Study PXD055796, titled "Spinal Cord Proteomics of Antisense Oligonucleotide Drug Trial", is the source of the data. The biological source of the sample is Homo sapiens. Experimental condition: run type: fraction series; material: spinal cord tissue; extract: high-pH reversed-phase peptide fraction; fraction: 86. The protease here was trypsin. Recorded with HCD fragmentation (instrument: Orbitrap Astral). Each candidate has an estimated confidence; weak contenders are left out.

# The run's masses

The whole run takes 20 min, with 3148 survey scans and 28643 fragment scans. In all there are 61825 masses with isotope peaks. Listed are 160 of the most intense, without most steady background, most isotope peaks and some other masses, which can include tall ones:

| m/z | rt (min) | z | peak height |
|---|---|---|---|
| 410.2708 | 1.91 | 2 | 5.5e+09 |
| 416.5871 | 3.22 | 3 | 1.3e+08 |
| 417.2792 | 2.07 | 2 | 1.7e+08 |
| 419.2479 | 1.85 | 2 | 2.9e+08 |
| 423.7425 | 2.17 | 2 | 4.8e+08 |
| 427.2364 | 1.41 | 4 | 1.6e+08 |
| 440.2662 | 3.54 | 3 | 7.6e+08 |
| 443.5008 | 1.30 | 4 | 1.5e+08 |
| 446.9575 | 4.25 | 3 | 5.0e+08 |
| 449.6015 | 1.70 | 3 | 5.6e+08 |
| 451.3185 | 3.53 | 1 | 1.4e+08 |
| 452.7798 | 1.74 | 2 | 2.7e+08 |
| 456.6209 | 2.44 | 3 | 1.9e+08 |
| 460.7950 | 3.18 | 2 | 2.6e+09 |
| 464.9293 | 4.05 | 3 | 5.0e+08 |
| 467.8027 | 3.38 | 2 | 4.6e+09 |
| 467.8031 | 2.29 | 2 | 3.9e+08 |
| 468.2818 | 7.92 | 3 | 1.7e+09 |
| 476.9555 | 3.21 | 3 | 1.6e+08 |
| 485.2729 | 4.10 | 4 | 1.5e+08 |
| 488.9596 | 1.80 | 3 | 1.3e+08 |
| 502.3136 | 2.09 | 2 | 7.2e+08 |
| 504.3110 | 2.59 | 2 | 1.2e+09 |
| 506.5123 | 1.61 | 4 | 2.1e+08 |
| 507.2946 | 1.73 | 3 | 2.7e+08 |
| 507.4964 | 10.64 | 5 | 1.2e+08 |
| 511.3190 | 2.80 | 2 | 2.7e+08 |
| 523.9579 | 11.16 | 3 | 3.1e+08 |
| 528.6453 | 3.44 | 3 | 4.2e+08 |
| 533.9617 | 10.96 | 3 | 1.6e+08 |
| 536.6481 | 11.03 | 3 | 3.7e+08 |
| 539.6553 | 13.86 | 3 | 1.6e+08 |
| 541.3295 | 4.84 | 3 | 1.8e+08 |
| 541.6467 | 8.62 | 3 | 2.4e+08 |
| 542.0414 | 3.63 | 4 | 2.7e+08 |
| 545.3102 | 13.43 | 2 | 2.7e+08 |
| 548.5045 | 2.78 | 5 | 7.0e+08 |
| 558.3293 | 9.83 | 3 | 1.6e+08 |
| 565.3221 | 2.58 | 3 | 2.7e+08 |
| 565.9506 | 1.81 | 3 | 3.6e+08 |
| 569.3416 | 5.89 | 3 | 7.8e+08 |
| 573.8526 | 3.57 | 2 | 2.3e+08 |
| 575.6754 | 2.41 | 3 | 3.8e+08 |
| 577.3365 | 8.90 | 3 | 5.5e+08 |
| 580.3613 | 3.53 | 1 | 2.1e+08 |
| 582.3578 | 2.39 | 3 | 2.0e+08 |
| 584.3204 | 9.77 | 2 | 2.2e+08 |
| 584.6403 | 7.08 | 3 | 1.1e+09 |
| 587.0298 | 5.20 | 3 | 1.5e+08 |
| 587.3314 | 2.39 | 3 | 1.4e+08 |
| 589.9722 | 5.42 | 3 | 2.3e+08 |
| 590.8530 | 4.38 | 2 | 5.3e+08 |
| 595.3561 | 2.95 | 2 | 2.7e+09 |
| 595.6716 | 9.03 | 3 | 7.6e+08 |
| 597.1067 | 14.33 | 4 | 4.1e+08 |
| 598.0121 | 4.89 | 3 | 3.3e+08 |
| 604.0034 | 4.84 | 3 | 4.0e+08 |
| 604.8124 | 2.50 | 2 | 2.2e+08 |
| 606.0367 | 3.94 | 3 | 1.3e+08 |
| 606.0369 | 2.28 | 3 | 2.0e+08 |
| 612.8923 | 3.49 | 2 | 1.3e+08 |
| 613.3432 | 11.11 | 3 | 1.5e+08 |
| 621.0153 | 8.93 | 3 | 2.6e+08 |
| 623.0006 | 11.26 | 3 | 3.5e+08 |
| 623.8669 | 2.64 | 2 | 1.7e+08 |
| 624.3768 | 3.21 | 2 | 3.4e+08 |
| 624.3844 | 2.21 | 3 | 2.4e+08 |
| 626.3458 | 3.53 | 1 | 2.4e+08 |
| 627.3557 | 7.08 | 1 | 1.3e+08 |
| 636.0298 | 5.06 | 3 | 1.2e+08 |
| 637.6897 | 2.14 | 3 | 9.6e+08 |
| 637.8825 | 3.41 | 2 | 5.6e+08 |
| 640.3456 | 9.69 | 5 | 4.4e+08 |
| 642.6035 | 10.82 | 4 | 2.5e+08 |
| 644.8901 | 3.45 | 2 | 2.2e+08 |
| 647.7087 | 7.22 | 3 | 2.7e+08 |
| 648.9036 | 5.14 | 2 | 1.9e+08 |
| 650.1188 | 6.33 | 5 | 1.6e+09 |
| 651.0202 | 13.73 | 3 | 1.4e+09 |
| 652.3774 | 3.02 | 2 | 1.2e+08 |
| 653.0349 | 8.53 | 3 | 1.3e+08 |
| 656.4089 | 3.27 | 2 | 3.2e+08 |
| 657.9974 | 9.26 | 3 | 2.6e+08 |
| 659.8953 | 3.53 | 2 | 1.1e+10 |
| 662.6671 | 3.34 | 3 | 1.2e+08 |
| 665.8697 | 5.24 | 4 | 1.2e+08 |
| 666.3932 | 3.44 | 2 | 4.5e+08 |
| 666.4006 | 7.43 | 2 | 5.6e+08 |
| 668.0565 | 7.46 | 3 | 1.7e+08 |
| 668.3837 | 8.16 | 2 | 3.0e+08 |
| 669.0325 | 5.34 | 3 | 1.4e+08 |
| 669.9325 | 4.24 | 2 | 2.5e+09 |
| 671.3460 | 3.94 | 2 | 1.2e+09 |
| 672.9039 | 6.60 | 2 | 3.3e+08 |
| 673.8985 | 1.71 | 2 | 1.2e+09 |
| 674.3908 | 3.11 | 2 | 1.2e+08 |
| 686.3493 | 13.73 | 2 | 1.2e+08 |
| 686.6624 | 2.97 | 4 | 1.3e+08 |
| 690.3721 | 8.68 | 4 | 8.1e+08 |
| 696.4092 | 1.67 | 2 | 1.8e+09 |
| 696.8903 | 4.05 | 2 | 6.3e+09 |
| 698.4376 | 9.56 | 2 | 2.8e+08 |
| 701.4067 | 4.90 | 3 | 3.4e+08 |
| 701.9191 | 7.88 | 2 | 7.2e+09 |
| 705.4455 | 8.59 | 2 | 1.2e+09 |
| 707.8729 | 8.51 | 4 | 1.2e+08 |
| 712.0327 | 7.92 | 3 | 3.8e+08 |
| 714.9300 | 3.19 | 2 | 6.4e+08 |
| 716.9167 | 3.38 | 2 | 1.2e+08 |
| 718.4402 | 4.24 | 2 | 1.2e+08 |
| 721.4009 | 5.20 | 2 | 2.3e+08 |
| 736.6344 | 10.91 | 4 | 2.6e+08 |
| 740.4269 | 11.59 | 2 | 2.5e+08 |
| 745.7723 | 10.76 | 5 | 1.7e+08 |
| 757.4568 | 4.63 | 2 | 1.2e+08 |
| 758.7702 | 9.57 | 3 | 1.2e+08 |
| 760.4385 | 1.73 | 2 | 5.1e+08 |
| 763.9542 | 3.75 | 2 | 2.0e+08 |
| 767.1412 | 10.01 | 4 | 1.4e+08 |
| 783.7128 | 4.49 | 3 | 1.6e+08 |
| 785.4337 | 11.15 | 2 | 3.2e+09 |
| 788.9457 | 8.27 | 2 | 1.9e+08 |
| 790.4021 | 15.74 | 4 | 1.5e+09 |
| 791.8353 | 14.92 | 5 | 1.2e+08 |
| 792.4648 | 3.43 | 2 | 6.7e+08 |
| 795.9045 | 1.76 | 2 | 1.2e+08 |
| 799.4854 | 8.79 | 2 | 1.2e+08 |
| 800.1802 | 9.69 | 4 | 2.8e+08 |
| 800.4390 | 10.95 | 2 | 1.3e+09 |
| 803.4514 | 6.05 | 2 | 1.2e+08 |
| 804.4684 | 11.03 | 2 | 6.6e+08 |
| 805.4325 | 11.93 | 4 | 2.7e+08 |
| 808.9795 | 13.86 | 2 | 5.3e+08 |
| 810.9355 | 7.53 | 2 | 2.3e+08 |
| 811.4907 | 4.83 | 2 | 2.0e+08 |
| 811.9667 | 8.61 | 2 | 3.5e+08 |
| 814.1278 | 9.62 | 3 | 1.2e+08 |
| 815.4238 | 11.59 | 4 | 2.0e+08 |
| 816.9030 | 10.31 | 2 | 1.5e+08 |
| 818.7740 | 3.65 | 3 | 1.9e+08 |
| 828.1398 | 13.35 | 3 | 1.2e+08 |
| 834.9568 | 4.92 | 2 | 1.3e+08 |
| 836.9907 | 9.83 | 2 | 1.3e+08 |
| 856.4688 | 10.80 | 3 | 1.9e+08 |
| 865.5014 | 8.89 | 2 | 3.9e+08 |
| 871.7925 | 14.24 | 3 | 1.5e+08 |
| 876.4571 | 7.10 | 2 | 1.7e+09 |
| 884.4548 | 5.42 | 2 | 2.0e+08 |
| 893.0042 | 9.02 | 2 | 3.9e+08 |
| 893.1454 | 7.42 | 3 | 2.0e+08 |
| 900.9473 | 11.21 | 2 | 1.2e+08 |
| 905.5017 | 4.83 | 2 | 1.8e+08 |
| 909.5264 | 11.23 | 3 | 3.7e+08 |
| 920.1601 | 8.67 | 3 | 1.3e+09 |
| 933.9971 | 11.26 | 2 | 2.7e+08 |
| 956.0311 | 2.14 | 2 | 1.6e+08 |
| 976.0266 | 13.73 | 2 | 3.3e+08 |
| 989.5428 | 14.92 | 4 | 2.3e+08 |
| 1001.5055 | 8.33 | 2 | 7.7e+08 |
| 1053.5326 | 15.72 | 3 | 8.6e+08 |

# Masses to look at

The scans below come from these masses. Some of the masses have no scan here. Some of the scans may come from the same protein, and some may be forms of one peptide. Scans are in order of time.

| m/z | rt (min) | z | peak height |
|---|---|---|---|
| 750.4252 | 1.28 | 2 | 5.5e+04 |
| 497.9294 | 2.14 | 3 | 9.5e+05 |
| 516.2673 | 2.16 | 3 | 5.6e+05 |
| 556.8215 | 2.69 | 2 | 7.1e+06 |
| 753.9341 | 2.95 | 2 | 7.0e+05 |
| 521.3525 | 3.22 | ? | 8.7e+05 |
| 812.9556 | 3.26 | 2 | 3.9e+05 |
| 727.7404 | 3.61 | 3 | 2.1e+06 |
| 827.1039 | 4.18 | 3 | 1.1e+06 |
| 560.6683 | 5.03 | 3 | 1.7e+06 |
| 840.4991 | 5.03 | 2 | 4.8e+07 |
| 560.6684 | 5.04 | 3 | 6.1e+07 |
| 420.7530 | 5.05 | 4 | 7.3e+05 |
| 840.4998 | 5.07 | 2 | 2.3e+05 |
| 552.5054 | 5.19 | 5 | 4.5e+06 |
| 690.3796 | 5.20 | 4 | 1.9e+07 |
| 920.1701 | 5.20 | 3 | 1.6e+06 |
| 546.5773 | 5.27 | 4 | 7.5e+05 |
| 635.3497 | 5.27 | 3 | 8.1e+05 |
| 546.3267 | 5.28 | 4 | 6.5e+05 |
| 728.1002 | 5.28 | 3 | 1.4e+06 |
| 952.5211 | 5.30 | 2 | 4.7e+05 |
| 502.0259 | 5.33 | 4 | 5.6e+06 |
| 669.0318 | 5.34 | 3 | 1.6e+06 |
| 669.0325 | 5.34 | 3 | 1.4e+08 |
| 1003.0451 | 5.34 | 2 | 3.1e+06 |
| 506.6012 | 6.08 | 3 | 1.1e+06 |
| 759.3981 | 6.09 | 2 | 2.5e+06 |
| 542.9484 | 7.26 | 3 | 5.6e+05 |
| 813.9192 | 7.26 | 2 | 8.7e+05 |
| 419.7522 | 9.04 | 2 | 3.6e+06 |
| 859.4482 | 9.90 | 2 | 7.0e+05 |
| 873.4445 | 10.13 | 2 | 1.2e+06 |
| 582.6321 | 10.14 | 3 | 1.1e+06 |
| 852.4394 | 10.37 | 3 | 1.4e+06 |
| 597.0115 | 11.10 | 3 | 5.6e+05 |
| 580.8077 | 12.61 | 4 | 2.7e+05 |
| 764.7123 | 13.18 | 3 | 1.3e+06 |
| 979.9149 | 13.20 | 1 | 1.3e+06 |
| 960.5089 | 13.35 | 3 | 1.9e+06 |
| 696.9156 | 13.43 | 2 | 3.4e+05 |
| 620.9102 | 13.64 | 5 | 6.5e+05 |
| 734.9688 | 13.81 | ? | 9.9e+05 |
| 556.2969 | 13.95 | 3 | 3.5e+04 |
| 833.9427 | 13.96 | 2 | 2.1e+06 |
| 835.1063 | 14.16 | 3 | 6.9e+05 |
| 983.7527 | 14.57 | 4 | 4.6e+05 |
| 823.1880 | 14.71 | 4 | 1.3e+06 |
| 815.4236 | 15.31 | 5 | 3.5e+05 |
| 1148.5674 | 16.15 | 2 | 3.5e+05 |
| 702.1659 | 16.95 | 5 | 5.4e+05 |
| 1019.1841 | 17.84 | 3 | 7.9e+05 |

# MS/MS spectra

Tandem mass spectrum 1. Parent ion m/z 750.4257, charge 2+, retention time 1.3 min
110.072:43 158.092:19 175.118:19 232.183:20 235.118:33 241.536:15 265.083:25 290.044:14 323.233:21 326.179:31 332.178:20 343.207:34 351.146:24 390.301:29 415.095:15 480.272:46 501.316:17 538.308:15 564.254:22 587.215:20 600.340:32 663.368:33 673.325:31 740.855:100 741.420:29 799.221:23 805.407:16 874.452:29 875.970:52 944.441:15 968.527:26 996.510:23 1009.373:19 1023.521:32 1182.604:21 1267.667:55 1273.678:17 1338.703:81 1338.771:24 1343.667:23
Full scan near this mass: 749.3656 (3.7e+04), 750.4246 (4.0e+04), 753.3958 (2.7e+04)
Peak identities: -
Best hit: not identified

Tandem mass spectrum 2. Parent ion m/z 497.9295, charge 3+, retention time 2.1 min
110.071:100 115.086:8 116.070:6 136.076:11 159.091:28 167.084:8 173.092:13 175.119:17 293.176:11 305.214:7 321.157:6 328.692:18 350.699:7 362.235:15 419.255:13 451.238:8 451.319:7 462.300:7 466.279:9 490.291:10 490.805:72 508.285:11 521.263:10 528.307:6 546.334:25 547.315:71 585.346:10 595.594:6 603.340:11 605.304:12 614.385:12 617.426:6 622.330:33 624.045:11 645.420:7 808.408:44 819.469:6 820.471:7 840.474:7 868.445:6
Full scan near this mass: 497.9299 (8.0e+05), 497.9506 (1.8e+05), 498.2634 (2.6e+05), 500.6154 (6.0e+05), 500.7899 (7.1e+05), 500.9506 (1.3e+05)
Peak identities: H immonium (110.071); Y immonium (136.076); W immonium (159.091); y1 (175.119); whole tag (305.214); y2-NH3 (321.157); b1 (362.235); b2 (419.255); a3 (462.300); b3 (490.291); y4 (508.285); b8²⁺ (521.263); b4 (547.315); y5-NH3 (605.304); y5 (622.330); y6 (808.408)
Best hit: (+304.21)-GGAGHWNGLYR
Est. probability: 99%
Competing matches: none
From: Inositol 1,4,5-trisphosphate-gated calcium channel ITPR3 (ITPR3, Q14573)

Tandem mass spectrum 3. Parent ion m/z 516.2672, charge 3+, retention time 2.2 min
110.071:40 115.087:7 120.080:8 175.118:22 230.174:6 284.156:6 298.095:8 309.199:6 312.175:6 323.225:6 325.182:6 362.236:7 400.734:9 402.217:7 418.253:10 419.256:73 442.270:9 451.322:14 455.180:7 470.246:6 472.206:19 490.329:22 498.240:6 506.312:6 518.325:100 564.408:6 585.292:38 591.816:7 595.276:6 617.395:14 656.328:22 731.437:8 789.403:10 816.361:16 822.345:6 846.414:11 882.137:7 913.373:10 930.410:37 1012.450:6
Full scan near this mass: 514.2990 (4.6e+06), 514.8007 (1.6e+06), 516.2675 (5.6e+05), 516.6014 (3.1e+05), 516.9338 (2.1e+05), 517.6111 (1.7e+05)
Peak identities: H immonium (110.071); y1 (175.118); int. C(+57.02)H (298.095); y2 (312.175); b1 (419.256); y3-NH3 (455.180); y3 (472.206); a2 (490.329); b2 (518.325); y4 (585.292); b3 (617.395); y5 (656.328); b4 (731.437); y6 (816.361); y7-NH3 (913.373); y7 (930.410); y8-NH3 (1012.450)
Best hit: (+304.21)-NVVNC(+57.02)ALC(+57.02)HR
Est. probability: 99%
Competing matches: none
From: Headcase protein homolog (HECA, Q9UBI9)

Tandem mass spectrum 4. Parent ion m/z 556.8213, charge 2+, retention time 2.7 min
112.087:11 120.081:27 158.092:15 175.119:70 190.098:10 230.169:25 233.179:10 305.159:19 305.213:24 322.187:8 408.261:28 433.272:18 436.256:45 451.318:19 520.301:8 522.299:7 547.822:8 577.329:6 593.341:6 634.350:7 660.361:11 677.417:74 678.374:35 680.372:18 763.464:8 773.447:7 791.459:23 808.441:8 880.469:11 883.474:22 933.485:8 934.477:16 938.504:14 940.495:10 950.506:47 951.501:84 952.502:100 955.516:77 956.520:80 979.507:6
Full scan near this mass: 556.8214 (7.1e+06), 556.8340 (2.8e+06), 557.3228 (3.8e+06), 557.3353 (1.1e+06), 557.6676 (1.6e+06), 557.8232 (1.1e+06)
Peak identities: R-NH3 immonium (112.087); F immonium (120.081); y1-NH3 (158.092); y1 (175.119); y2-NH3 (305.159); whole tag (305.213); y2 (322.187); b1 (433.272); b2 (520.301); precursor-H2O²⁺ (547.822); b3 (577.329); y5 (593.341); b4-H2O (660.361); b4 (678.374); y6 (680.372); a5 (763.464); b5-H2O (773.447); b5 (791.459)
Best hit: (+304.21)-QSGTLFR
Est. probability: 99%
Competing matches: none
From: Calpain-1 catalytic subunit (CAPN1, P07384)

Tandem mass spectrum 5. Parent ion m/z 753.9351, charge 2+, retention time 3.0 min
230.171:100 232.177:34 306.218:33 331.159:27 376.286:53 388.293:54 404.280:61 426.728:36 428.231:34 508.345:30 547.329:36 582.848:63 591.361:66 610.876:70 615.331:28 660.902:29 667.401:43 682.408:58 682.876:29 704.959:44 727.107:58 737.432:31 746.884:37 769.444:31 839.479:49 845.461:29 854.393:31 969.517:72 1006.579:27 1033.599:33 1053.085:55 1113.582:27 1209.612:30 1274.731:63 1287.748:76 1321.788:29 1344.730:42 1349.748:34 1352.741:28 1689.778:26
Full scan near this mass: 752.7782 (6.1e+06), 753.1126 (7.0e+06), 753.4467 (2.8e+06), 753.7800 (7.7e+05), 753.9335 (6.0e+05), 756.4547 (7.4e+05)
Peak identities: a1 (376.286); b1 (404.280); y3 (667.401); b4 (769.444); y5 (839.479); b6 (969.517)
Best hit: (+304.21)-VTYTAESK(+304.21)
Est. probability: 98%
Competing matches: none
From: Solute carrier family 12 member 2 (SLC12A2, P55011)

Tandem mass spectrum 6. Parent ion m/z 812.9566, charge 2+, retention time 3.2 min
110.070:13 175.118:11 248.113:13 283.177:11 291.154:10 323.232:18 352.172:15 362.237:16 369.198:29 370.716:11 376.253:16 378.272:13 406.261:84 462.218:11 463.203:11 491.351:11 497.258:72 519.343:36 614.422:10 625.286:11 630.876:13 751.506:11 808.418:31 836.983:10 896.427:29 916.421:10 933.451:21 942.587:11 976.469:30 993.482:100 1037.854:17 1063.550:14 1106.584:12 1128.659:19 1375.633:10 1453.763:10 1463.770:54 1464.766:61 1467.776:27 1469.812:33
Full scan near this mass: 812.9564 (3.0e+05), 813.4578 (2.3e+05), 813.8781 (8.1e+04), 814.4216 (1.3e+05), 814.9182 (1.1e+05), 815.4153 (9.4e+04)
Peak identities: H immonium (110.070); y1 (175.118); y3-NH3 (352.172); y3 (369.198); a1 (378.272); b1 (406.261); a2 (491.351); y4 (497.258); b2 (519.343); b3-H2O (614.422); y9 (896.427); b7 (942.587); y10-NH3 (976.469); y10 (993.482); y11 (1106.584); b9 (1128.659)
Best hit: (+304.21)-TILPGGVADQHGR
Est. probability: 99%
Competing matches: none
From: Multiple PDZ domain protein (MPDZ, O75970)

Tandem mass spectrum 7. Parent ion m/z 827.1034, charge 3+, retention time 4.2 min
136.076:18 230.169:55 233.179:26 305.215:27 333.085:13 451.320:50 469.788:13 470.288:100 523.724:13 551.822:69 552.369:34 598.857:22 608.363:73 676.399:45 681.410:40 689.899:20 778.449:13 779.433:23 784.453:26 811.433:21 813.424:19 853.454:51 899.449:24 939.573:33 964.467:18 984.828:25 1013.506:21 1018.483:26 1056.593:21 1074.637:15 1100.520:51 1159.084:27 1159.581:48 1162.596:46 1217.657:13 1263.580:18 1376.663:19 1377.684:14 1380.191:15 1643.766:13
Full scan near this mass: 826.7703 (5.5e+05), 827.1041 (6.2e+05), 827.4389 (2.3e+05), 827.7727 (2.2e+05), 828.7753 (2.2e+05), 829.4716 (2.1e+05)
Peak identities: Y immonium (136.076); whole tag (305.215); int. C(+57.02)GD (333.085); y1 (451.320); b3²⁺ (470.288); b4²⁺ (551.822); y2 (552.369); b5²⁺ (608.363); y3 (681.410); b6²⁺ (689.899); b8²⁺ (813.424); y5 (853.454); b10²⁺ (899.449); b3 (939.573); y7 (1100.520); y8 (1263.580); y9 (1376.663)
Best hit: (+304.21)-K(+304.21)SDYLYSC(+57.02)GDETK(+304.21) via the M+1 peak
Est. probability: 99%
Competing matches: none
From: Sprouty-related, EVH1 domain-containing protein 1 (SPRED1, Q7Z699)

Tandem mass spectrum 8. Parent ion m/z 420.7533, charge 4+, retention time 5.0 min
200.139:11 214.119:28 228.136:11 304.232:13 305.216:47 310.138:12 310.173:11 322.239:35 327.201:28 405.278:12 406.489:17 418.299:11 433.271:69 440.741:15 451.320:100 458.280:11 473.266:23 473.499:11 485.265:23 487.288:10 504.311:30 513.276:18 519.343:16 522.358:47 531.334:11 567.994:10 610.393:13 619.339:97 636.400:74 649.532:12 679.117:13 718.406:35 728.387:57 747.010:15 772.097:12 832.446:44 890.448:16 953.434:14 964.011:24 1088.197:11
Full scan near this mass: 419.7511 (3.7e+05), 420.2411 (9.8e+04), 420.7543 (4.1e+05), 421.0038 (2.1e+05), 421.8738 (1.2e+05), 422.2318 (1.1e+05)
Peak identities: int. NL-CO (200.139); int. VN (214.119); int. NL (228.136); whole tag (305.216); int. VNL (327.201); a1 (405.278); b1 (433.271); y1 (451.320); b2-NH3 (487.288); b2 (504.311); y2 (522.358); y7²⁺ (531.334); b3 (619.339); y3 (636.400); b4 (718.406); b5 (832.446)
Best hit: (+304.21)-QADVNLVNAK(+304.21)
Est. probability: 99%
Competing matches: none
From: D-3-phosphoglycerate dehydrogenase (PHGDH, O43175)

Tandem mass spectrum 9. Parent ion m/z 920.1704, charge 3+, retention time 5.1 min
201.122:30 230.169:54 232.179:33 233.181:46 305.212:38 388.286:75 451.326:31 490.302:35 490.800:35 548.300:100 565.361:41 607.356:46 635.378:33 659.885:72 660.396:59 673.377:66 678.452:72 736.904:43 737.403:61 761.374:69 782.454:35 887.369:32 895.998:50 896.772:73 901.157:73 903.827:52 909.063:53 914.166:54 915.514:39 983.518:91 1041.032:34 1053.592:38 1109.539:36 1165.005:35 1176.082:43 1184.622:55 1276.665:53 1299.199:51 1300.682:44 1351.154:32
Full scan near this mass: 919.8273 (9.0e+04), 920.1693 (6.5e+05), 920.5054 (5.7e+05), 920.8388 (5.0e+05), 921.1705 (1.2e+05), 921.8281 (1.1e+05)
Peak identities: whole tag (305.212); y1 (451.326); b4²⁺ (490.800); b3 (548.300); y2 (565.361); b7²⁺ (673.377); y3 (678.452); b8²⁺ (737.403); precursor-H2O³⁺ (914.166); b12²⁺ (983.518); b13²⁺ (1041.032)
Best hit: (+304.21)-AGDK(+304.21)PHMQTYEVDLNK(+304.21)
Est. probability: 99%
Competing matches: none
From: Succinate dehydrogenase [ubiquinone] iron-sulfur subunit, mitochondrial (SDHB, P21912)

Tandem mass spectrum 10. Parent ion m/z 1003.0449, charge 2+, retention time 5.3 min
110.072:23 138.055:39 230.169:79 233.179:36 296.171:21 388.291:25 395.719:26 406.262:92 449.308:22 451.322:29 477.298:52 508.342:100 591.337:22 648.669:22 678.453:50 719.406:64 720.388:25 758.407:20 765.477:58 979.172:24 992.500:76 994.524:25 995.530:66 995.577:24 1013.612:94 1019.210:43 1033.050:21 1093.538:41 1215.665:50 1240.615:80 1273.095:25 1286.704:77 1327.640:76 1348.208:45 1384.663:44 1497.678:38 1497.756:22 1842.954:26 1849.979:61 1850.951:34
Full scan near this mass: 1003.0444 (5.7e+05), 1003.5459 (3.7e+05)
Peak identities: b1 (406.262); a2 (449.308); y1 (451.322); b2 (477.298); y2 (508.342); b3 (591.337); y4 (678.453); b4 (719.406); y5 (765.477); b7 (992.500); precursor-NH3²⁺ (994.524); y7-H2O (995.577); y7 (1013.612); b8 (1093.538); y9 (1215.665); b9 (1240.615); y10 (1286.704); b10 (1327.640); b11 (1384.663); b12 (1497.756)
Best hit: (+304.21)-TANQASDTFSGIGK(+304.21)
Est. probability: 99%
Competing matches: none
From: Adipogenesis regulatory factor (ADIRF, Q15847)

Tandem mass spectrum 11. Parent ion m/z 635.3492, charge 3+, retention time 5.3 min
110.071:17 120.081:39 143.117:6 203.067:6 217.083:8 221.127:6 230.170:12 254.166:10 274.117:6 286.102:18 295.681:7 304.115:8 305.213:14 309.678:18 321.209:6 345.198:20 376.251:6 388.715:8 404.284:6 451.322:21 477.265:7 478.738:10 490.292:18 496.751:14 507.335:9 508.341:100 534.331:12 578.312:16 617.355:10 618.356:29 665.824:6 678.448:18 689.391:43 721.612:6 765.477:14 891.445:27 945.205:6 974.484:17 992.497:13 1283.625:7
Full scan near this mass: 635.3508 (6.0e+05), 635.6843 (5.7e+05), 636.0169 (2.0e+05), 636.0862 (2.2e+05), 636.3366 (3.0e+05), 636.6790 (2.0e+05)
Compared with scan 10, the neutral mass is about 101.05 Da lighter. The peaks in common include scan 10's y1, y2, y4 and y5. Shifted by that mass: scan 10's b2 to 376.251 (b1 here), b3 to 490.292 (b2 here), b4 to 618.356 (b3 here), b7 to 891.445 (b6 here), b8 to 992.497 (b7 here).
Peak identities: F immonium (120.081); int. SD (203.067); int. DT (217.083); int. SDT-H2O (286.102); int. SDT (304.115); whole tag (305.213); b1 (376.251); y1 (451.322); b2 (490.292); y2 (508.341); b3 (618.356); y4 (678.448); b4 (689.391); y5 (765.477); b6 (891.445); b7-H2O (974.484); b7 (992.497); b10 (1283.625)
Best hit: (+304.21)-ANQASDTFSGIGK(+304.21)
Est. probability: 99%
Competing matches: none
From: Adipogenesis regulatory factor (ADIRF, Q15847)

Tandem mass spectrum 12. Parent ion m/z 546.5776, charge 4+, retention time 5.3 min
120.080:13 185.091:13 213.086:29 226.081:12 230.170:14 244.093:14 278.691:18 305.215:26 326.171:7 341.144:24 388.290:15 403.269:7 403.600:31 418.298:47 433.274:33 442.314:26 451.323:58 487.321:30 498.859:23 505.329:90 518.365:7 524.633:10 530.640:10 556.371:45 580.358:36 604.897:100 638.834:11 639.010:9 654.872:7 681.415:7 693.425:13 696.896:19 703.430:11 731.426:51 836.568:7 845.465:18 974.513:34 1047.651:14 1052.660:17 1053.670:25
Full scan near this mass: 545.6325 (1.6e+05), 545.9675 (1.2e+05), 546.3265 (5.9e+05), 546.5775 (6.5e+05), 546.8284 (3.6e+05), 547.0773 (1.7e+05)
Peak identities: int. SP (185.091); int. PD (213.086); int. EN-H2O (226.081); int. EN (244.093); whole tag (305.215); int. PDL (326.171); int. PEN (341.144); y5³⁺ (403.600); b1 (418.298); y2²⁺ (442.314); y1 (451.323); b2-H2O (487.321); y3²⁺ (498.859); b2 (505.329); y4²⁺ (556.371); y5²⁺ (604.897); a4 (703.430); b4 (731.426); b5 (845.465); b6 (974.513)
Best hit: (+304.21)-LSPENEPDLK(+304.21)K(+304.21) via the M+1 peak
Est. probability: 99%
Competing matches: none
From: Ubiquitin-protein ligase E3C (UBE3C, Q15386)

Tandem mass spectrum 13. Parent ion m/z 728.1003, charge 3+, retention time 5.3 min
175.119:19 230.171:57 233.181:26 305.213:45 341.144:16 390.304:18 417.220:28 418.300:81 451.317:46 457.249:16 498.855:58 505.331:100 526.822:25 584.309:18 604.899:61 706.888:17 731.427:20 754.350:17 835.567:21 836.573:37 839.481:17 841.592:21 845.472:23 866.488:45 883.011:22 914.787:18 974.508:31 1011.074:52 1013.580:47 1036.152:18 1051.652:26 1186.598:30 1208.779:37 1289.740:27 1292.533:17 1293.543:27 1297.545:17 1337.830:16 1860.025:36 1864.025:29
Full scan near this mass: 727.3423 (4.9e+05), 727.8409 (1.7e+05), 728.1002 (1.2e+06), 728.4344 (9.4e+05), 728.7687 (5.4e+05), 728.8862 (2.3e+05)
Peak identities: whole tag (305.213); int. PEN (341.144); a1 (390.304); b1 (418.300); y1 (451.317); y3²⁺ (498.855); b2 (505.331); y5²⁺ (604.899); b4 (731.427); y9²⁺ (839.481); b5 (845.472); b10²⁺ (866.488); y10²⁺ (883.011); b6 (974.508); b8 (1186.598); y5 (1208.779); y6 (1337.830)
Best hit: (+304.21)-LSPENEPDLK(+304.21)K(+304.21)
Est. probability: 99%
Competing matches: none
From: Ubiquitin-protein ligase E3C (UBE3C, Q15386)

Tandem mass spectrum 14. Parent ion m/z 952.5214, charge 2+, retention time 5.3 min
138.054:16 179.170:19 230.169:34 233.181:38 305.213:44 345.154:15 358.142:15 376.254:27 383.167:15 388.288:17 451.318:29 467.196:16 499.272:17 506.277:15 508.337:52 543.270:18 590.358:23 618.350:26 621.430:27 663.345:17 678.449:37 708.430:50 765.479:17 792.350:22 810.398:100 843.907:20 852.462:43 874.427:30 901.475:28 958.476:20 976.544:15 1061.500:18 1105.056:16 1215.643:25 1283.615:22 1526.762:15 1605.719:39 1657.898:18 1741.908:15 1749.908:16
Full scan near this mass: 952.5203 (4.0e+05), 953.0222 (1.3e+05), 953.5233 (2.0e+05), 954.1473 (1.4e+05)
The same neutral mass as scan 11, at another charge and at about the same time. The peaks in common include scan 11's b1, b3, b10, y1, y2, y4 and y5.
Peak identities: whole tag (305.213); b1 (376.254); y1 (451.318); y2 (508.337); a3 (590.358); b3 (618.350); y3 (621.430); y4 (678.449); y5 (765.479); b6-NH3 (874.427); y9 (1215.643); b10 (1283.615)
Best hit: (+304.21)-ANQASDTFSGIGK(+304.21)
Est. probability: 99%
Competing matches: none
From: Adipogenesis regulatory factor (ADIRF, Q15847)

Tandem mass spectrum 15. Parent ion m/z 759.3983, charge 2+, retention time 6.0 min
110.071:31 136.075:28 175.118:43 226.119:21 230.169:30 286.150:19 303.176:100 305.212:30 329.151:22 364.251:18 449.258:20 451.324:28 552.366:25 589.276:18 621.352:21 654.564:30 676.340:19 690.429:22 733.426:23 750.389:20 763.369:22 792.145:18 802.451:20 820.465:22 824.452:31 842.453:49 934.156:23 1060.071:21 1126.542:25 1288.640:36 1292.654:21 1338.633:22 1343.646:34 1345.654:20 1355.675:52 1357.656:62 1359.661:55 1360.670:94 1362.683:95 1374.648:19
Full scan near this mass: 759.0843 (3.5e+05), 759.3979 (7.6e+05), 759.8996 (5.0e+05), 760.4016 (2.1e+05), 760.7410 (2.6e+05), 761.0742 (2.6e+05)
Peak identities: Y immonium (136.075); y1 (175.118); y2-NH3 (286.150); y2 (303.176); whole tag (305.212); a1 (364.251); y5 (676.340); precursor-H2O²⁺ (750.389); y6 (763.369); b5-H2O (824.452); b5 (842.453); y9 (1126.542)
Best hit: (+304.21)-SYSLSPFEQR
Est. probability: 99%
Competing matches: none
From: Cytochrome b-c1 complex subunit 8 (UQCRQ, O14949)

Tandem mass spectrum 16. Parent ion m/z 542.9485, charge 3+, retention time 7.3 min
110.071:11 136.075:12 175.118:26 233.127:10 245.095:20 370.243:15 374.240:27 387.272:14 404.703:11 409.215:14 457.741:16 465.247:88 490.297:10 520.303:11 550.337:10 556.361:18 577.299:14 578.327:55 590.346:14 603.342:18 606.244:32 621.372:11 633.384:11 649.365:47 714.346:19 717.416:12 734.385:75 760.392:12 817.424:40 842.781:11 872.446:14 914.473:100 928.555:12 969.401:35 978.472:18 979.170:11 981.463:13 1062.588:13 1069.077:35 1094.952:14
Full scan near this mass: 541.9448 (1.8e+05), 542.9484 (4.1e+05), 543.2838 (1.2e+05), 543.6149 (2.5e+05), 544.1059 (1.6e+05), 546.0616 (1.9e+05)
Peak identities: y1 (175.118); y3-NH3 (370.243); y3 (387.272); b1 (465.247); a2 (550.337); b2 (578.327); y5 (603.342); a3 (621.372); b3 (649.365); y6 (734.385); y7-CH4SO (817.424); y8-CH4SO (914.473); y8 (978.472)
Best hit: (+304.21)-C(+57.02)LAPM(+15.99)MSEVIR
Est. probability: 95%
Competing matches: none
From: Trifunctional enzyme subunit alpha, mitochondrial (HADHA, P40939)

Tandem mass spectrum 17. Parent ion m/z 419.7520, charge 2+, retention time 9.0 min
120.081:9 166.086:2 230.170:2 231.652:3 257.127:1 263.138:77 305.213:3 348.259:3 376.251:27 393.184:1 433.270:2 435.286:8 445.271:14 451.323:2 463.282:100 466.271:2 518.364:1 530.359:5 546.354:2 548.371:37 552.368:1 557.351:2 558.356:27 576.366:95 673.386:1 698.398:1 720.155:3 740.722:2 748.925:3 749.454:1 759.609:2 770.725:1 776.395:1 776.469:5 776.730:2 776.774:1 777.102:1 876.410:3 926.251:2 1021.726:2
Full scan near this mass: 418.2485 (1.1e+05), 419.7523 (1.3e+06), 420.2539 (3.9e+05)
Peak identities: -
Best hit: no confident match

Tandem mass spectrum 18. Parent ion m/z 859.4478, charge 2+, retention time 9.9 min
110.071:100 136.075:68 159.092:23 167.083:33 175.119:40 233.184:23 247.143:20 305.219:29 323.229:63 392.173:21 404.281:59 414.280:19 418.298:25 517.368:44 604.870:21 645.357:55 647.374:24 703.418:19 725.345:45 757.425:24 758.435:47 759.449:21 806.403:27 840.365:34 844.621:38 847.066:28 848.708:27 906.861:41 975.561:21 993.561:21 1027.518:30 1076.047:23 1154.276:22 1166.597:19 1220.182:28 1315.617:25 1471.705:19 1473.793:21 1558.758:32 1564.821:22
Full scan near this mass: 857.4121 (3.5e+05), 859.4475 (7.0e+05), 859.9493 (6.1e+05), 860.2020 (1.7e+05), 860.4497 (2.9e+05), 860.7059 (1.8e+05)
Peak identities: Y immonium (136.075); y1 (175.119); y3 (392.173); b1 (404.281); b2 (517.368); y6 (725.345); y7 (840.365); b6-H2O (975.561); b6 (993.561)
Best hit: (+304.21)-VIFVDDYAVGC(+57.02)R
Est. probability: 85%
Competing matches: none
From: Dual E2 ubiquitin-conjugating enzyme/E3 ubiquitin-protein ligase BIRC6 (BIRC6, Q9NR09)

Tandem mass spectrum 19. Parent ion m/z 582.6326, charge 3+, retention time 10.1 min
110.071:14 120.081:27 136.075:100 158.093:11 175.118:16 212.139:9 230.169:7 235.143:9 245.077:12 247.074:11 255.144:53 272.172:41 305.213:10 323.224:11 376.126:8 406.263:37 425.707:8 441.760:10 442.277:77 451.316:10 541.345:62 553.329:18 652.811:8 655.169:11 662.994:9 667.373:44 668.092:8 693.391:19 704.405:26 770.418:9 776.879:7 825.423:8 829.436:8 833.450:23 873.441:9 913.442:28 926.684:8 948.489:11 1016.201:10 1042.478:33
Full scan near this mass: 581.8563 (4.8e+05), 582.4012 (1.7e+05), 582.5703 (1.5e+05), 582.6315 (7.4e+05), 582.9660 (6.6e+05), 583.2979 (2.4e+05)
Peak identities: F immonium (120.081); Y immonium (136.075); y1-NH3 (158.093); y1 (175.118); int. DE (245.077); int. MD (247.074); y2-NH3 (255.144); y2 (272.172); whole tag (305.213); b1 (406.263); y4 (442.277); y5 (541.345); b2 (553.329); b3 (667.373); y6 (704.405); y7 (833.450); precursor²⁺ (873.441); b5 (913.442); b6 (1042.478)
Best hit: (+304.21)-TFNMDEYVGLPR
Est. probability: 99%
Competing matches: none
From: Glucosamine-6-phosphate deaminase 2 (GNPDA2, Q8TDQ7) (or a close relative)

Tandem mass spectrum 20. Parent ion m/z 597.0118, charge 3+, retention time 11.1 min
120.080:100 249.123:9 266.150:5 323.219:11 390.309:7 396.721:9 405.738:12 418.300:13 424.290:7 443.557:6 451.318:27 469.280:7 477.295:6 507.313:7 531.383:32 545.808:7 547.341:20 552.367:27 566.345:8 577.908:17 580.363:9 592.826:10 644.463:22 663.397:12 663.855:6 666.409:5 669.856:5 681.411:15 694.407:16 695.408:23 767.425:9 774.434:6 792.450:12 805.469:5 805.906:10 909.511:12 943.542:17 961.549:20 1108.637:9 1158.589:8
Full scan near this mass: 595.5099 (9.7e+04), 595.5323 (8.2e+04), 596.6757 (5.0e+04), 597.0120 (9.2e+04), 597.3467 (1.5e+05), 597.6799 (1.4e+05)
Peak identities: F immonium (120.080); a1 (390.309); y4-H2O²⁺ (405.738); b1 (418.300); y1 (451.318); b2 (531.383); y2 (552.367); b3 (644.463); y3-H2O (663.397); y3 (681.411); b6-H2O (943.542); b6 (961.549); b7 (1108.637)
Best hit: (+304.21)-LLLDDSFETK(+304.21)
Est. probability: 99%
Competing matches: none
From: Phosphatidylinositol 4-phosphate 3-kinase C2 domain-containing subunit alpha (PIK3C2A, O00443)

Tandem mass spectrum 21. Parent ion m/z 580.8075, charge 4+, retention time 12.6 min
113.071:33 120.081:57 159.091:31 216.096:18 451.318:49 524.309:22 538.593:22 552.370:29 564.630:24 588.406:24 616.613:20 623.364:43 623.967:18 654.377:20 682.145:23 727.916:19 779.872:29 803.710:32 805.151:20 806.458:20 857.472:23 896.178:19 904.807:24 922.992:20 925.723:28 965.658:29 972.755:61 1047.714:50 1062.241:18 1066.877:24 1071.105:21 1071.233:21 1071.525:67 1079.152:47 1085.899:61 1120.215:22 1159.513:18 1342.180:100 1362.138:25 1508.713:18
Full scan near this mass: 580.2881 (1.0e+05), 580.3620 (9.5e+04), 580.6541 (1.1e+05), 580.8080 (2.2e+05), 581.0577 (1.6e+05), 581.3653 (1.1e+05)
Peak identities: F immonium (120.081); W immonium (159.091); y1 (451.318); y2 (552.370); b3 (588.406)
Best hit: (+304.21)-LVAEDLSQDC(+57.02)FWTK(+304.21)
Est. probability: 60%
Competing matches: none
From: Protein diaphanous homolog 1 (DIAPH1, O60610), if the peptide is right

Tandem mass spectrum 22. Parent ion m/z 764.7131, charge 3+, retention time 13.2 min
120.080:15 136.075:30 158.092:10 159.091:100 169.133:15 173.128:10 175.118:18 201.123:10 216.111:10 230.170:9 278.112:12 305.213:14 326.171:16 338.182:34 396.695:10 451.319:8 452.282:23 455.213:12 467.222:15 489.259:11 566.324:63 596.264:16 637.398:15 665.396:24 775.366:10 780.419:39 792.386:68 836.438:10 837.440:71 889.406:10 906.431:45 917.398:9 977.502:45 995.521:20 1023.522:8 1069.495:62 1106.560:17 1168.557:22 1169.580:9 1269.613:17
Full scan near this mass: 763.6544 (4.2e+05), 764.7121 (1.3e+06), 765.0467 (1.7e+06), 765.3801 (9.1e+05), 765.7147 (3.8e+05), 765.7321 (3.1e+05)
Peak identities: F immonium (120.080); Y immonium (136.075); y1-NH3 (158.092); W immonium (159.091); int. TV-CO (173.128); y1 (175.118); int. TV (201.123); int. YN (278.112); whole tag (305.213); int. PVE (326.171); y2 (338.182); y6²⁺ (396.695); b1 (452.282); int. PVEE (455.213); y3 (467.222); b2 (566.324); y4 (596.264); a3 (637.398); b3 (665.396); y6-NH3 (775.366); b4 (780.419); y6 (792.386); b5 (837.440); y7-NH3 (889.406); y7 (906.431); a6 (995.521); b6 (1023.522); y8 (1069.495); b7-H2O (1106.560); y9 (1168.557); y10 (1269.613)
Best hit: (+304.21)-FNVDGWTVYNPVEEYR
Est. probability: 99%
Competing matches: none
From: Myotubularin (MTM1, Q13496)

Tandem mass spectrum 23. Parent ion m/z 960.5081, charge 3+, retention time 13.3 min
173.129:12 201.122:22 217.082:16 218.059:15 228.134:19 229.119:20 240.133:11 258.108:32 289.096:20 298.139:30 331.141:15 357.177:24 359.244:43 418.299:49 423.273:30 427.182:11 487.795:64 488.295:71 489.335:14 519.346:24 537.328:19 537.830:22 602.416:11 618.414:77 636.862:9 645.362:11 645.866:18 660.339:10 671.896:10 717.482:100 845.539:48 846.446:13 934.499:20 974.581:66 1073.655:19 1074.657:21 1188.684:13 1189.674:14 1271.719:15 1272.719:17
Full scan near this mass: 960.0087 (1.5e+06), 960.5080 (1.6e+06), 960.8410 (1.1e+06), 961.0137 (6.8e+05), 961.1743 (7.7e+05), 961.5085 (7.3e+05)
Peak identities: b1 (418.299); b2 (489.335); b3 (602.416); y6 (660.339); y8 (846.446); b6 (934.499)
Best hit: (+304.21)-IAIGDC(+57.02)ILSINEESTISVTNAQAR
Est. probability: 90%
Competing matches: none
From: Multiple PDZ domain protein (MPDZ, O75970)

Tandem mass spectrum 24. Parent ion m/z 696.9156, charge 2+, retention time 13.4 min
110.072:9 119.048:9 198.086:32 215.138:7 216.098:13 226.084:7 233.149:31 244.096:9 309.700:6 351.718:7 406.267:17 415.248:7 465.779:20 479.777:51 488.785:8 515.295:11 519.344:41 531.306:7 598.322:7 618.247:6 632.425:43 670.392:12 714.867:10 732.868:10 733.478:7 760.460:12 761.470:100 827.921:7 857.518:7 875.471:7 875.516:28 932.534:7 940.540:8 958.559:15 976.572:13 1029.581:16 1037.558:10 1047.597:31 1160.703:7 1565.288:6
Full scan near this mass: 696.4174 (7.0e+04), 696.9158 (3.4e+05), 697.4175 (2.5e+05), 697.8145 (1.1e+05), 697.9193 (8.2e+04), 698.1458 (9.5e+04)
Peak identities: int. NT-H2O (198.086); y2-H2O (215.138); int. NT (216.098); y2 (233.149); b1 (406.267); b2 (519.344); b3 (632.425); a4 (733.478); b4 (761.470); b5-H2O (857.518); b5 (875.516); b6-H2O (958.559); b6 (976.572); b7-H2O (1029.581); b7 (1047.597)
Best hit: (+304.21)-TLLENTAITI
Est. probability: 99%
Competing matches: none
From: Transportin-1 (TNPO1, Q92973)

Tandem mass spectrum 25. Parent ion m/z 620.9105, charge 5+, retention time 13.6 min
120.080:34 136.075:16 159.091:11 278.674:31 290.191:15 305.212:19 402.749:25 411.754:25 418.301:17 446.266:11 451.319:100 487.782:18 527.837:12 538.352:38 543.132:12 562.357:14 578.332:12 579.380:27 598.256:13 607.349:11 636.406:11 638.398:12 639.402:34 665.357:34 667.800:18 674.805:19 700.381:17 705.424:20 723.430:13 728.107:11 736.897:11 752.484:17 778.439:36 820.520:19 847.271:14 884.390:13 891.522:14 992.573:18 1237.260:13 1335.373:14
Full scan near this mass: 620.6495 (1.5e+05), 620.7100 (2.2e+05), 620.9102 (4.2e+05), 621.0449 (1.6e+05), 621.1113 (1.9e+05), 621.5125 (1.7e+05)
Peak identities: F immonium (120.080); Y immonium (136.075); y2²⁺ (290.191); whole tag (305.212); b1 (418.301); y1 (451.319); y2-NH3 (562.357); b2 (578.332); y2 (579.380); b3 (665.357); b4 (778.439); y5 (820.520); b5 (891.522)
Best hit: (+304.21)-LC(+57.02)SLLDSEDYNTC(+57.02)EGAFGALQK(+304.21) via the M+1 peak
Est. probability: 90%
Competing matches: none
From: Transportin-1 (TNPO1, Q92973)

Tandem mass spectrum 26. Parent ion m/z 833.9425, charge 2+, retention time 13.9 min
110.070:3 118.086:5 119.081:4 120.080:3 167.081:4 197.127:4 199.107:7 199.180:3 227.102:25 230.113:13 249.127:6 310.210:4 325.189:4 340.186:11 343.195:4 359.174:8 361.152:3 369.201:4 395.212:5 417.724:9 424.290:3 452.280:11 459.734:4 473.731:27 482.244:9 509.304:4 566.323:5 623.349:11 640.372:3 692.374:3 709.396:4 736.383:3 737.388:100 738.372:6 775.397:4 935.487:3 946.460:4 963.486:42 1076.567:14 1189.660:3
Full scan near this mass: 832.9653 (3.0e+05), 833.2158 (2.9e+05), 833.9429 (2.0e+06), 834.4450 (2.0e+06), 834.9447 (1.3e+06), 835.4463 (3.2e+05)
Peak identities: y1 (118.086); F immonium (120.080); int. PE-CO (199.107); int. PE (227.102); int. TQ (230.113); y2 (249.127); int. LTQ-H2O (325.189); int. PEL (340.186); int. LTQ (343.195); y3-H2O (359.174); int. TQM (361.152); a1 (424.290); b1 (452.280); b2 (509.304); b3 (566.323); b4 (623.349); a5 (709.396); b5 (737.388); a7 (935.487); b7-NH3 (946.460); b7 (963.486); b8 (1076.567); b9 (1189.660)
Best hit: (+304.21)-FGGGNPELLTQMV
Est. probability: 99%
Competing matches: none
From: Trifunctional enzyme subunit alpha, mitochondrial (HADHA, P40939)

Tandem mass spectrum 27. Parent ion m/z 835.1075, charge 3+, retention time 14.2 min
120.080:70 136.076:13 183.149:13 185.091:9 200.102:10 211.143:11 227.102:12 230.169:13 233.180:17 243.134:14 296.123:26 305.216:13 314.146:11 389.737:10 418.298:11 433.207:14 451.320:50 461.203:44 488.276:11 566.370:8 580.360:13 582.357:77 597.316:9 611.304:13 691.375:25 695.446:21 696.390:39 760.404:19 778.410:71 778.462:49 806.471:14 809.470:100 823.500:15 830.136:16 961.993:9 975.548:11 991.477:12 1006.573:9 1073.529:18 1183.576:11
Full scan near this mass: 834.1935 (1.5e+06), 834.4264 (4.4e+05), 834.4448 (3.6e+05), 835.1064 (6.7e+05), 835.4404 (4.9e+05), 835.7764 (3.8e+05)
Peak identities: F immonium (120.080); int. SP (185.091); int. AQ (200.102); int. PE (227.102); int. LE (243.134); whole tag (305.216); y1 (451.320); int. PESF (461.203); y2 (582.357); b4 (691.375); y3 (695.446); b5-H2O (760.404); b5 (778.410); y4-NH3 (806.471); y4 (823.500); b8-H2O (1073.529)
Best hit: (+304.21)-PGTMSPESFLEEAQIMK(+304.21)
Est. probability: 90%
Competing matches: none
From: Tyrosine-protein kinase Fyn (FYN, P06241)

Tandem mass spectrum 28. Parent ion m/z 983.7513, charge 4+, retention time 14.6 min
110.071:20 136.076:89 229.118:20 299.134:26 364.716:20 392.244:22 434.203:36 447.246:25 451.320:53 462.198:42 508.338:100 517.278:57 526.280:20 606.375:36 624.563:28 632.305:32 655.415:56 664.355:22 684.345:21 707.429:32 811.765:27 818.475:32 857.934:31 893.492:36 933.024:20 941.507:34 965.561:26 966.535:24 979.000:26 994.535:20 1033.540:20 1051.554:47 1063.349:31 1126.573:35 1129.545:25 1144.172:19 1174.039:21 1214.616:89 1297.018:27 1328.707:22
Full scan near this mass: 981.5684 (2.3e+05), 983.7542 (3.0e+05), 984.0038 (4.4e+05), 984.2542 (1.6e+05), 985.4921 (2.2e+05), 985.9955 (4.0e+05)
Peak identities: Y immonium (136.076); int. PSN (299.134); b1 (392.244); y1 (451.320); int. PSNY (462.198); y2 (508.338); b3 (606.375); int. PSNYVA (632.305); y3 (655.415); b4 (707.429); y4 (818.475); b6 (893.492); a7 (966.535); precursor-H2O⁴⁺ (979.000); b7 (994.535); b8-H2O (1033.540); b8 (1051.554); b9 (1214.616)
Best hit: (+304.21)-SLTTGETGYIPSNYVAPVDSIQAEEWYFGK(+304.21) via the M+1 peak
Est. probability: 85%
Competing matches: none
From: Tyrosine-protein kinase Fyn (FYN, P06241)

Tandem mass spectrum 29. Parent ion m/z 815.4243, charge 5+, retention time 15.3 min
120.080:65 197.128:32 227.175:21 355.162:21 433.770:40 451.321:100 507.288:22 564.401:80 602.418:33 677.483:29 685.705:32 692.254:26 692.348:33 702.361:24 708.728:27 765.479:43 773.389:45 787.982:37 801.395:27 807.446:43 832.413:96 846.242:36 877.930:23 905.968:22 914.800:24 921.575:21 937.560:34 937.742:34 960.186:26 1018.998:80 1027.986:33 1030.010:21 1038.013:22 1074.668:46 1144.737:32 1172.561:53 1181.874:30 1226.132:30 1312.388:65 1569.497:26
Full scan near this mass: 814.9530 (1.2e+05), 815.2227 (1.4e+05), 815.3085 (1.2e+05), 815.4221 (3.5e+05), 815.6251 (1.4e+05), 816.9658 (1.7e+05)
Peak identities: int. PQE (355.162); y1 (451.321); y2 (564.401); b3 (602.418); y3 (677.483); b4 (765.479); b6 (937.560)
Best hit: (+304.21)-LALYTAC(+57.02)GGM(+15.99)NPQEC(+57.02)LPVILDVGTENEELLK(+304.21) via the M+1 peak
Est. probability: 40%
Competing matches: (+304.21)-LALYTAC(+57.02)GGMNP(+15.99)QEC(+57.02)LPVILDVGTENEELLK(+304.21) via the M+1 peak (10%); (+304.21)-LALYTAC(+57.02)GGMNPQEC(+57.02)LP(+15.99)VILDVGTENEELLK(+304.21) via the M+1 peak (10%)
Localization is not certain.
From: NADP-dependent malic enzyme (ME1, P48163), if the peptide is right

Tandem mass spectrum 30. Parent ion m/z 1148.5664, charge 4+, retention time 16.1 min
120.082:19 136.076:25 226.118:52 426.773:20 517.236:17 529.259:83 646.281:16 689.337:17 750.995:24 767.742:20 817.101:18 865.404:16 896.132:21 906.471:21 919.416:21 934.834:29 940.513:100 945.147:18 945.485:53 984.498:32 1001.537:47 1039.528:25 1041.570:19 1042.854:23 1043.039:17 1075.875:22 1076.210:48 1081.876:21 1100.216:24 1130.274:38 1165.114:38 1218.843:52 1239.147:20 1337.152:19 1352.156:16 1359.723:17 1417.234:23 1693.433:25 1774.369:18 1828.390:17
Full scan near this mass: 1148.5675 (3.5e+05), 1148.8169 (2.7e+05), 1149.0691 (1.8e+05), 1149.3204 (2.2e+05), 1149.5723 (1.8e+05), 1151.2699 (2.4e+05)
Peak identities: F immonium (120.082); Y immonium (136.076); b2²⁺ (426.773); int. PQYQ (517.236); y5 (529.259); b18³⁺ (945.147); b18³⁺ 13C (945.485); b14²⁺ (1165.114); b17²⁺ (1359.723); b18²⁺ (1417.234)
Best hit: (+304.21)-K(+304.21)DPEERPTFEYLQSFLEDYFTATEPQYQPGENL via the M+1 peak
Est. probability: 60%
Competing matches: none
From: Tyrosine-protein kinase Fyn (FYN, P06241), if the peptide is right

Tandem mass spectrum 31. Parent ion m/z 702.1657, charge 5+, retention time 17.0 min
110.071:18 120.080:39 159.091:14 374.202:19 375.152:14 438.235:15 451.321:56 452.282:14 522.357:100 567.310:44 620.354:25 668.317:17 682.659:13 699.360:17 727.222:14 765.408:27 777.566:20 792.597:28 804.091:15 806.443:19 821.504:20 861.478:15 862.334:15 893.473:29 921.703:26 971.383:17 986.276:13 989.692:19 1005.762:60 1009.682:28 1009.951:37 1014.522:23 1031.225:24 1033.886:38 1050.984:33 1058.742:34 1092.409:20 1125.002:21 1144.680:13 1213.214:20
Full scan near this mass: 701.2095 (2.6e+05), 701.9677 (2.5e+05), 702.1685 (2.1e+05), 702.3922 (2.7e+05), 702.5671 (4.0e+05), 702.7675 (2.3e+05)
Peak identities: F immonium (120.080); int. TGTD (375.152); y1 (451.321); b1 (452.282); y2 (522.357); b2 (567.310); b4 (765.408); y5 (821.504); b5 (893.473)
Best hit: (+304.21)-FDPTQFQDC(+57.02)IIQGLTETGTDLEAVAK(+304.21) via the M+1 peak
Est. probability: 90%
Competing matches: none
From: eIF5-mimic protein 2 (BZW1, Q7L1Q6)

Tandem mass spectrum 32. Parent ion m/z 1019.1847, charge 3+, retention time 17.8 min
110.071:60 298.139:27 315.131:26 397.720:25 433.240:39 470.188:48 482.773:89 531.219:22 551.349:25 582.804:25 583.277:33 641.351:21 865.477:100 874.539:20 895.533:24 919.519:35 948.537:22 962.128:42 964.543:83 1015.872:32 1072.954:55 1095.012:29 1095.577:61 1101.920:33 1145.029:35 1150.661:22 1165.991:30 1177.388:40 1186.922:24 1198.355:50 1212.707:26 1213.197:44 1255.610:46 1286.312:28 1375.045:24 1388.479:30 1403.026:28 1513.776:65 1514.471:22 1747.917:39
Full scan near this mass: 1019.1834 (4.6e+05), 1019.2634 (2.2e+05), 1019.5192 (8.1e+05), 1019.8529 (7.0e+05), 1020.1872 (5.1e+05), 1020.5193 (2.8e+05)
Peak identities: int. PAE (298.139); int. NEA (315.131); int. PAEGD (470.188); int. C(+57.02)LQE (531.219); b2 (551.349); b5 (865.477); b6 (964.543); b7 (1095.577); b8 (1255.610)
Best hit: (+304.21)-FVNEAVMC(+57.02)LQEGILATPAEGDIGAVF
Est. probability: 60%
Competing matches: none
From: Trifunctional enzyme subunit alpha, mitochondrial (HADHA, P40939), if the peptide is right

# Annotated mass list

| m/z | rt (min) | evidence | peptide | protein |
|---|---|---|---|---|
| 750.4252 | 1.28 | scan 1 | unlabelled | - |
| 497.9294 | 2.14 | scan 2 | (+304.21)-GGAGHWNGLYR | ITPR3 |
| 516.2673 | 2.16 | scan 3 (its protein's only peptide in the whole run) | (+304.21)-NVVNC(+57.02)ALC(+57.02)HR | HECA (rests on one peptide) |
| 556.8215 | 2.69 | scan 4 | (+304.21)-QSGTLFR | CAPN1 |
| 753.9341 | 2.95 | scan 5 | (+304.21)-VTYTAESK(+304.21) | SLC12A2 |
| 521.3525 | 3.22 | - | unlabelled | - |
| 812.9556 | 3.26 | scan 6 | (+304.21)-TILPGGVADQHGR | MPDZ |
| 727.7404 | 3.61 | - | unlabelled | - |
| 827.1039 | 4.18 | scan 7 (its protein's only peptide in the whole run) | (+304.21)-K(+304.21)SDYLYSC(+57.02)GDETK(+304.21) via the M+1 peak | SPRED1 (rests on one peptide) |
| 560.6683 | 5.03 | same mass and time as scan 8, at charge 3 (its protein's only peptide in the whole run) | (+304.21)-QADVNLVNAK(+304.21) | PHGDH (rests on one peptide) |
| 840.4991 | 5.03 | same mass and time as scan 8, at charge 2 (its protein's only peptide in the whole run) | (+304.21)-QADVNLVNAK(+304.21) | PHGDH (rests on one peptide) |
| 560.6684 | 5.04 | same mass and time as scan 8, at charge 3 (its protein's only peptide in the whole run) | (+304.21)-QADVNLVNAK(+304.21) | PHGDH (rests on one peptide) |
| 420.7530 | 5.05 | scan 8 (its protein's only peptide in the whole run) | (+304.21)-QADVNLVNAK(+304.21) | PHGDH (rests on one peptide) |
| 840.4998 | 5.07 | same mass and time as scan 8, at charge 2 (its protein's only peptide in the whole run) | (+304.21)-QADVNLVNAK(+304.21) | PHGDH (rests on one peptide) |
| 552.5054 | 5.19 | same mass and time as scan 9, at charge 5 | (+304.21)-AGDK(+304.21)PHMQTYEVDLNK(+304.21) | SDHB |
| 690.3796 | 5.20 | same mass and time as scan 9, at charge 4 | (+304.21)-AGDK(+304.21)PHMQTYEVDLNK(+304.21) | SDHB |
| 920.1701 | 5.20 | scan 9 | (+304.21)-AGDK(+304.21)PHMQTYEVDLNK(+304.21) | SDHB |
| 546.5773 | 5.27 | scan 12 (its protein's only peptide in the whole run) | (+304.21)-LSPENEPDLK(+304.21)K(+304.21) via the M+1 peak | UBE3C (rests on one peptide) |
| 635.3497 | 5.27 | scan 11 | (+304.21)-ANQASDTFSGIGK(+304.21) | ADIRF |
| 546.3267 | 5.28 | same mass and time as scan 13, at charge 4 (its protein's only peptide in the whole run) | (+304.21)-LSPENEPDLK(+304.21)K(+304.21) | UBE3C (rests on one peptide) |
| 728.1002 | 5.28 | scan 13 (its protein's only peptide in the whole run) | (+304.21)-LSPENEPDLK(+304.21)K(+304.21) | UBE3C (rests on one peptide) |
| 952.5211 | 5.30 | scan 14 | (+304.21)-ANQASDTFSGIGK(+304.21) | ADIRF |
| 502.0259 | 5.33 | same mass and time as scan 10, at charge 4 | (+304.21)-TANQASDTFSGIGK(+304.21) | ADIRF |
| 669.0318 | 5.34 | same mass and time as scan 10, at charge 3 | (+304.21)-TANQASDTFSGIGK(+304.21) | ADIRF |
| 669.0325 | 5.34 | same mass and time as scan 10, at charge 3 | (+304.21)-TANQASDTFSGIGK(+304.21) | ADIRF |
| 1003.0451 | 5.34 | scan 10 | (+304.21)-TANQASDTFSGIGK(+304.21) | ADIRF |
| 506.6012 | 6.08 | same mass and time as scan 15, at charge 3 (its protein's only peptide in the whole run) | (+304.21)-SYSLSPFEQR | UQCRQ (rests on one peptide) |
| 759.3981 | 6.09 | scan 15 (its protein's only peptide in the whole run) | (+304.21)-SYSLSPFEQR | UQCRQ (rests on one peptide) |
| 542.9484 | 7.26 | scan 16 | (+304.21)-C(+57.02)LAPM(+15.99)MSEVIR | HADHA |
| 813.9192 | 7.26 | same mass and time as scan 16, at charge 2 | (+304.21)-C(+57.02)LAPM(+15.99)MSEVIR | HADHA |
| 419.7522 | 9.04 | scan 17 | unlabelled | - |
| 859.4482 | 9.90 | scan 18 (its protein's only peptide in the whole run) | (+304.21)-VIFVDDYAVGC(+57.02)R | BIRC6 (rests on one peptide) |
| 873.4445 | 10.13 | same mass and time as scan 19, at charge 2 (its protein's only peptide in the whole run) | (+304.21)-TFNMDEYVGLPR | GNPDA2 (or a close relative) (rests on one peptide) |
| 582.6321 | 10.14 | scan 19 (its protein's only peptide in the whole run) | (+304.21)-TFNMDEYVGLPR | GNPDA2 (or a close relative) (rests on one peptide) |
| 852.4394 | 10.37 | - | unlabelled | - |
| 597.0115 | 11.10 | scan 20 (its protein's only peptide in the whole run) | (+304.21)-LLLDDSFETK(+304.21) | PIK3C2A (rests on one peptide) |
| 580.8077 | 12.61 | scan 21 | (+304.21)-LVAEDLSQDC(+57.02)FWTK(+304.21) (uncertain) | DIAPH1, if the peptide is right |
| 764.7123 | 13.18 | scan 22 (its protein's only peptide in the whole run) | (+304.21)-FNVDGWTVYNPVEEYR | MTM1 (rests on one peptide) |
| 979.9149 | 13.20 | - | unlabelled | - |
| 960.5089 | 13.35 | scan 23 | (+304.21)-IAIGDC(+57.02)ILSINEESTISVTNAQAR | MPDZ |
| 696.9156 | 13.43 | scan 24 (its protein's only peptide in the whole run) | (+304.21)-TLLENTAITI | TNPO1 (rests on one peptide) |
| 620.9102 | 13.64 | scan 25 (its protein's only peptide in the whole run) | (+304.21)-LC(+57.02)SLLDSEDYNTC(+57.02)EGAFGALQK(+304.21) via the M+1 peak | TNPO1 (rests on one peptide) |
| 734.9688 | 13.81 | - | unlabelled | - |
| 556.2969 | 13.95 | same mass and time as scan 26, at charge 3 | (+304.21)-FGGGNPELLTQMV | HADHA |
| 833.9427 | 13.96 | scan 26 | (+304.21)-FGGGNPELLTQMV | HADHA |
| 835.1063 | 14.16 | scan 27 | (+304.21)-PGTMSPESFLEEAQIMK(+304.21) | FYN |
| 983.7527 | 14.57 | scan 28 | (+304.21)-SLTTGETGYIPSNYVAPVDSIQAEEWYFGK(+304.21) via the M+1 peak | FYN |
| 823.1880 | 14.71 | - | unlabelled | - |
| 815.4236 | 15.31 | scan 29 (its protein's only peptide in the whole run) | (+304.21)-LALYTAC(+57.02)GGM(+15.99)NPQEC(+57.02)LPVILDVGTENEELLK(+304.21) via the M+1 peak (only a guess) | ME1, if the peptide is right (rests on one peptide) |
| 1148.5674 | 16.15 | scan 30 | (+304.21)-K(+304.21)DPEERPTFEYLQSFLEDYFTATEPQYQPGENL via the M+1 peak (uncertain) | FYN, if the peptide is right |
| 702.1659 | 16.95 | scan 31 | (+304.21)-FDPTQFQDC(+57.02)IIQGLTETGTDLEAVAK(+304.21) via the M+1 peak | BZW1 |
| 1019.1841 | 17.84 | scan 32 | (+304.21)-FVNEAVMC(+57.02)LQEGILATPAEGDIGAVF (uncertain) | HADHA, if the peptide is right |

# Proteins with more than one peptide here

- Scans 6 and 23: 2 peptides of Multiple PDZ domain protein (MPDZ, O75970). These scans cover residues 283-295 and 1048-1071 of its 2070 residues.
- Scans 10, 11 and 14: 2 peptides of Adipogenesis regulatory factor (ADIRF, Q15847). These scans cover residues 57-70 of its 76 residues.
- Scans 16 and 26: 2 peptides of Trifunctional enzyme subunit alpha, mitochondrial (HADHA, P40939). These scans cover residues 550-560 and 611-623 of its 763 residues. Scan 32 may belong here too.
- Scans 24 and 25: 2 peptides of Transportin-1 (TNPO1, Q92973). These scans cover residues 141-162 and 774-783 of its 898 residues.
- Scans 27 and 28: 2 peptides of Tyrosine-protein kinase Fyn (FYN, P06241). These scans cover residues 124-153 and 303-319 of its 537 residues. Scan 30 may belong here too.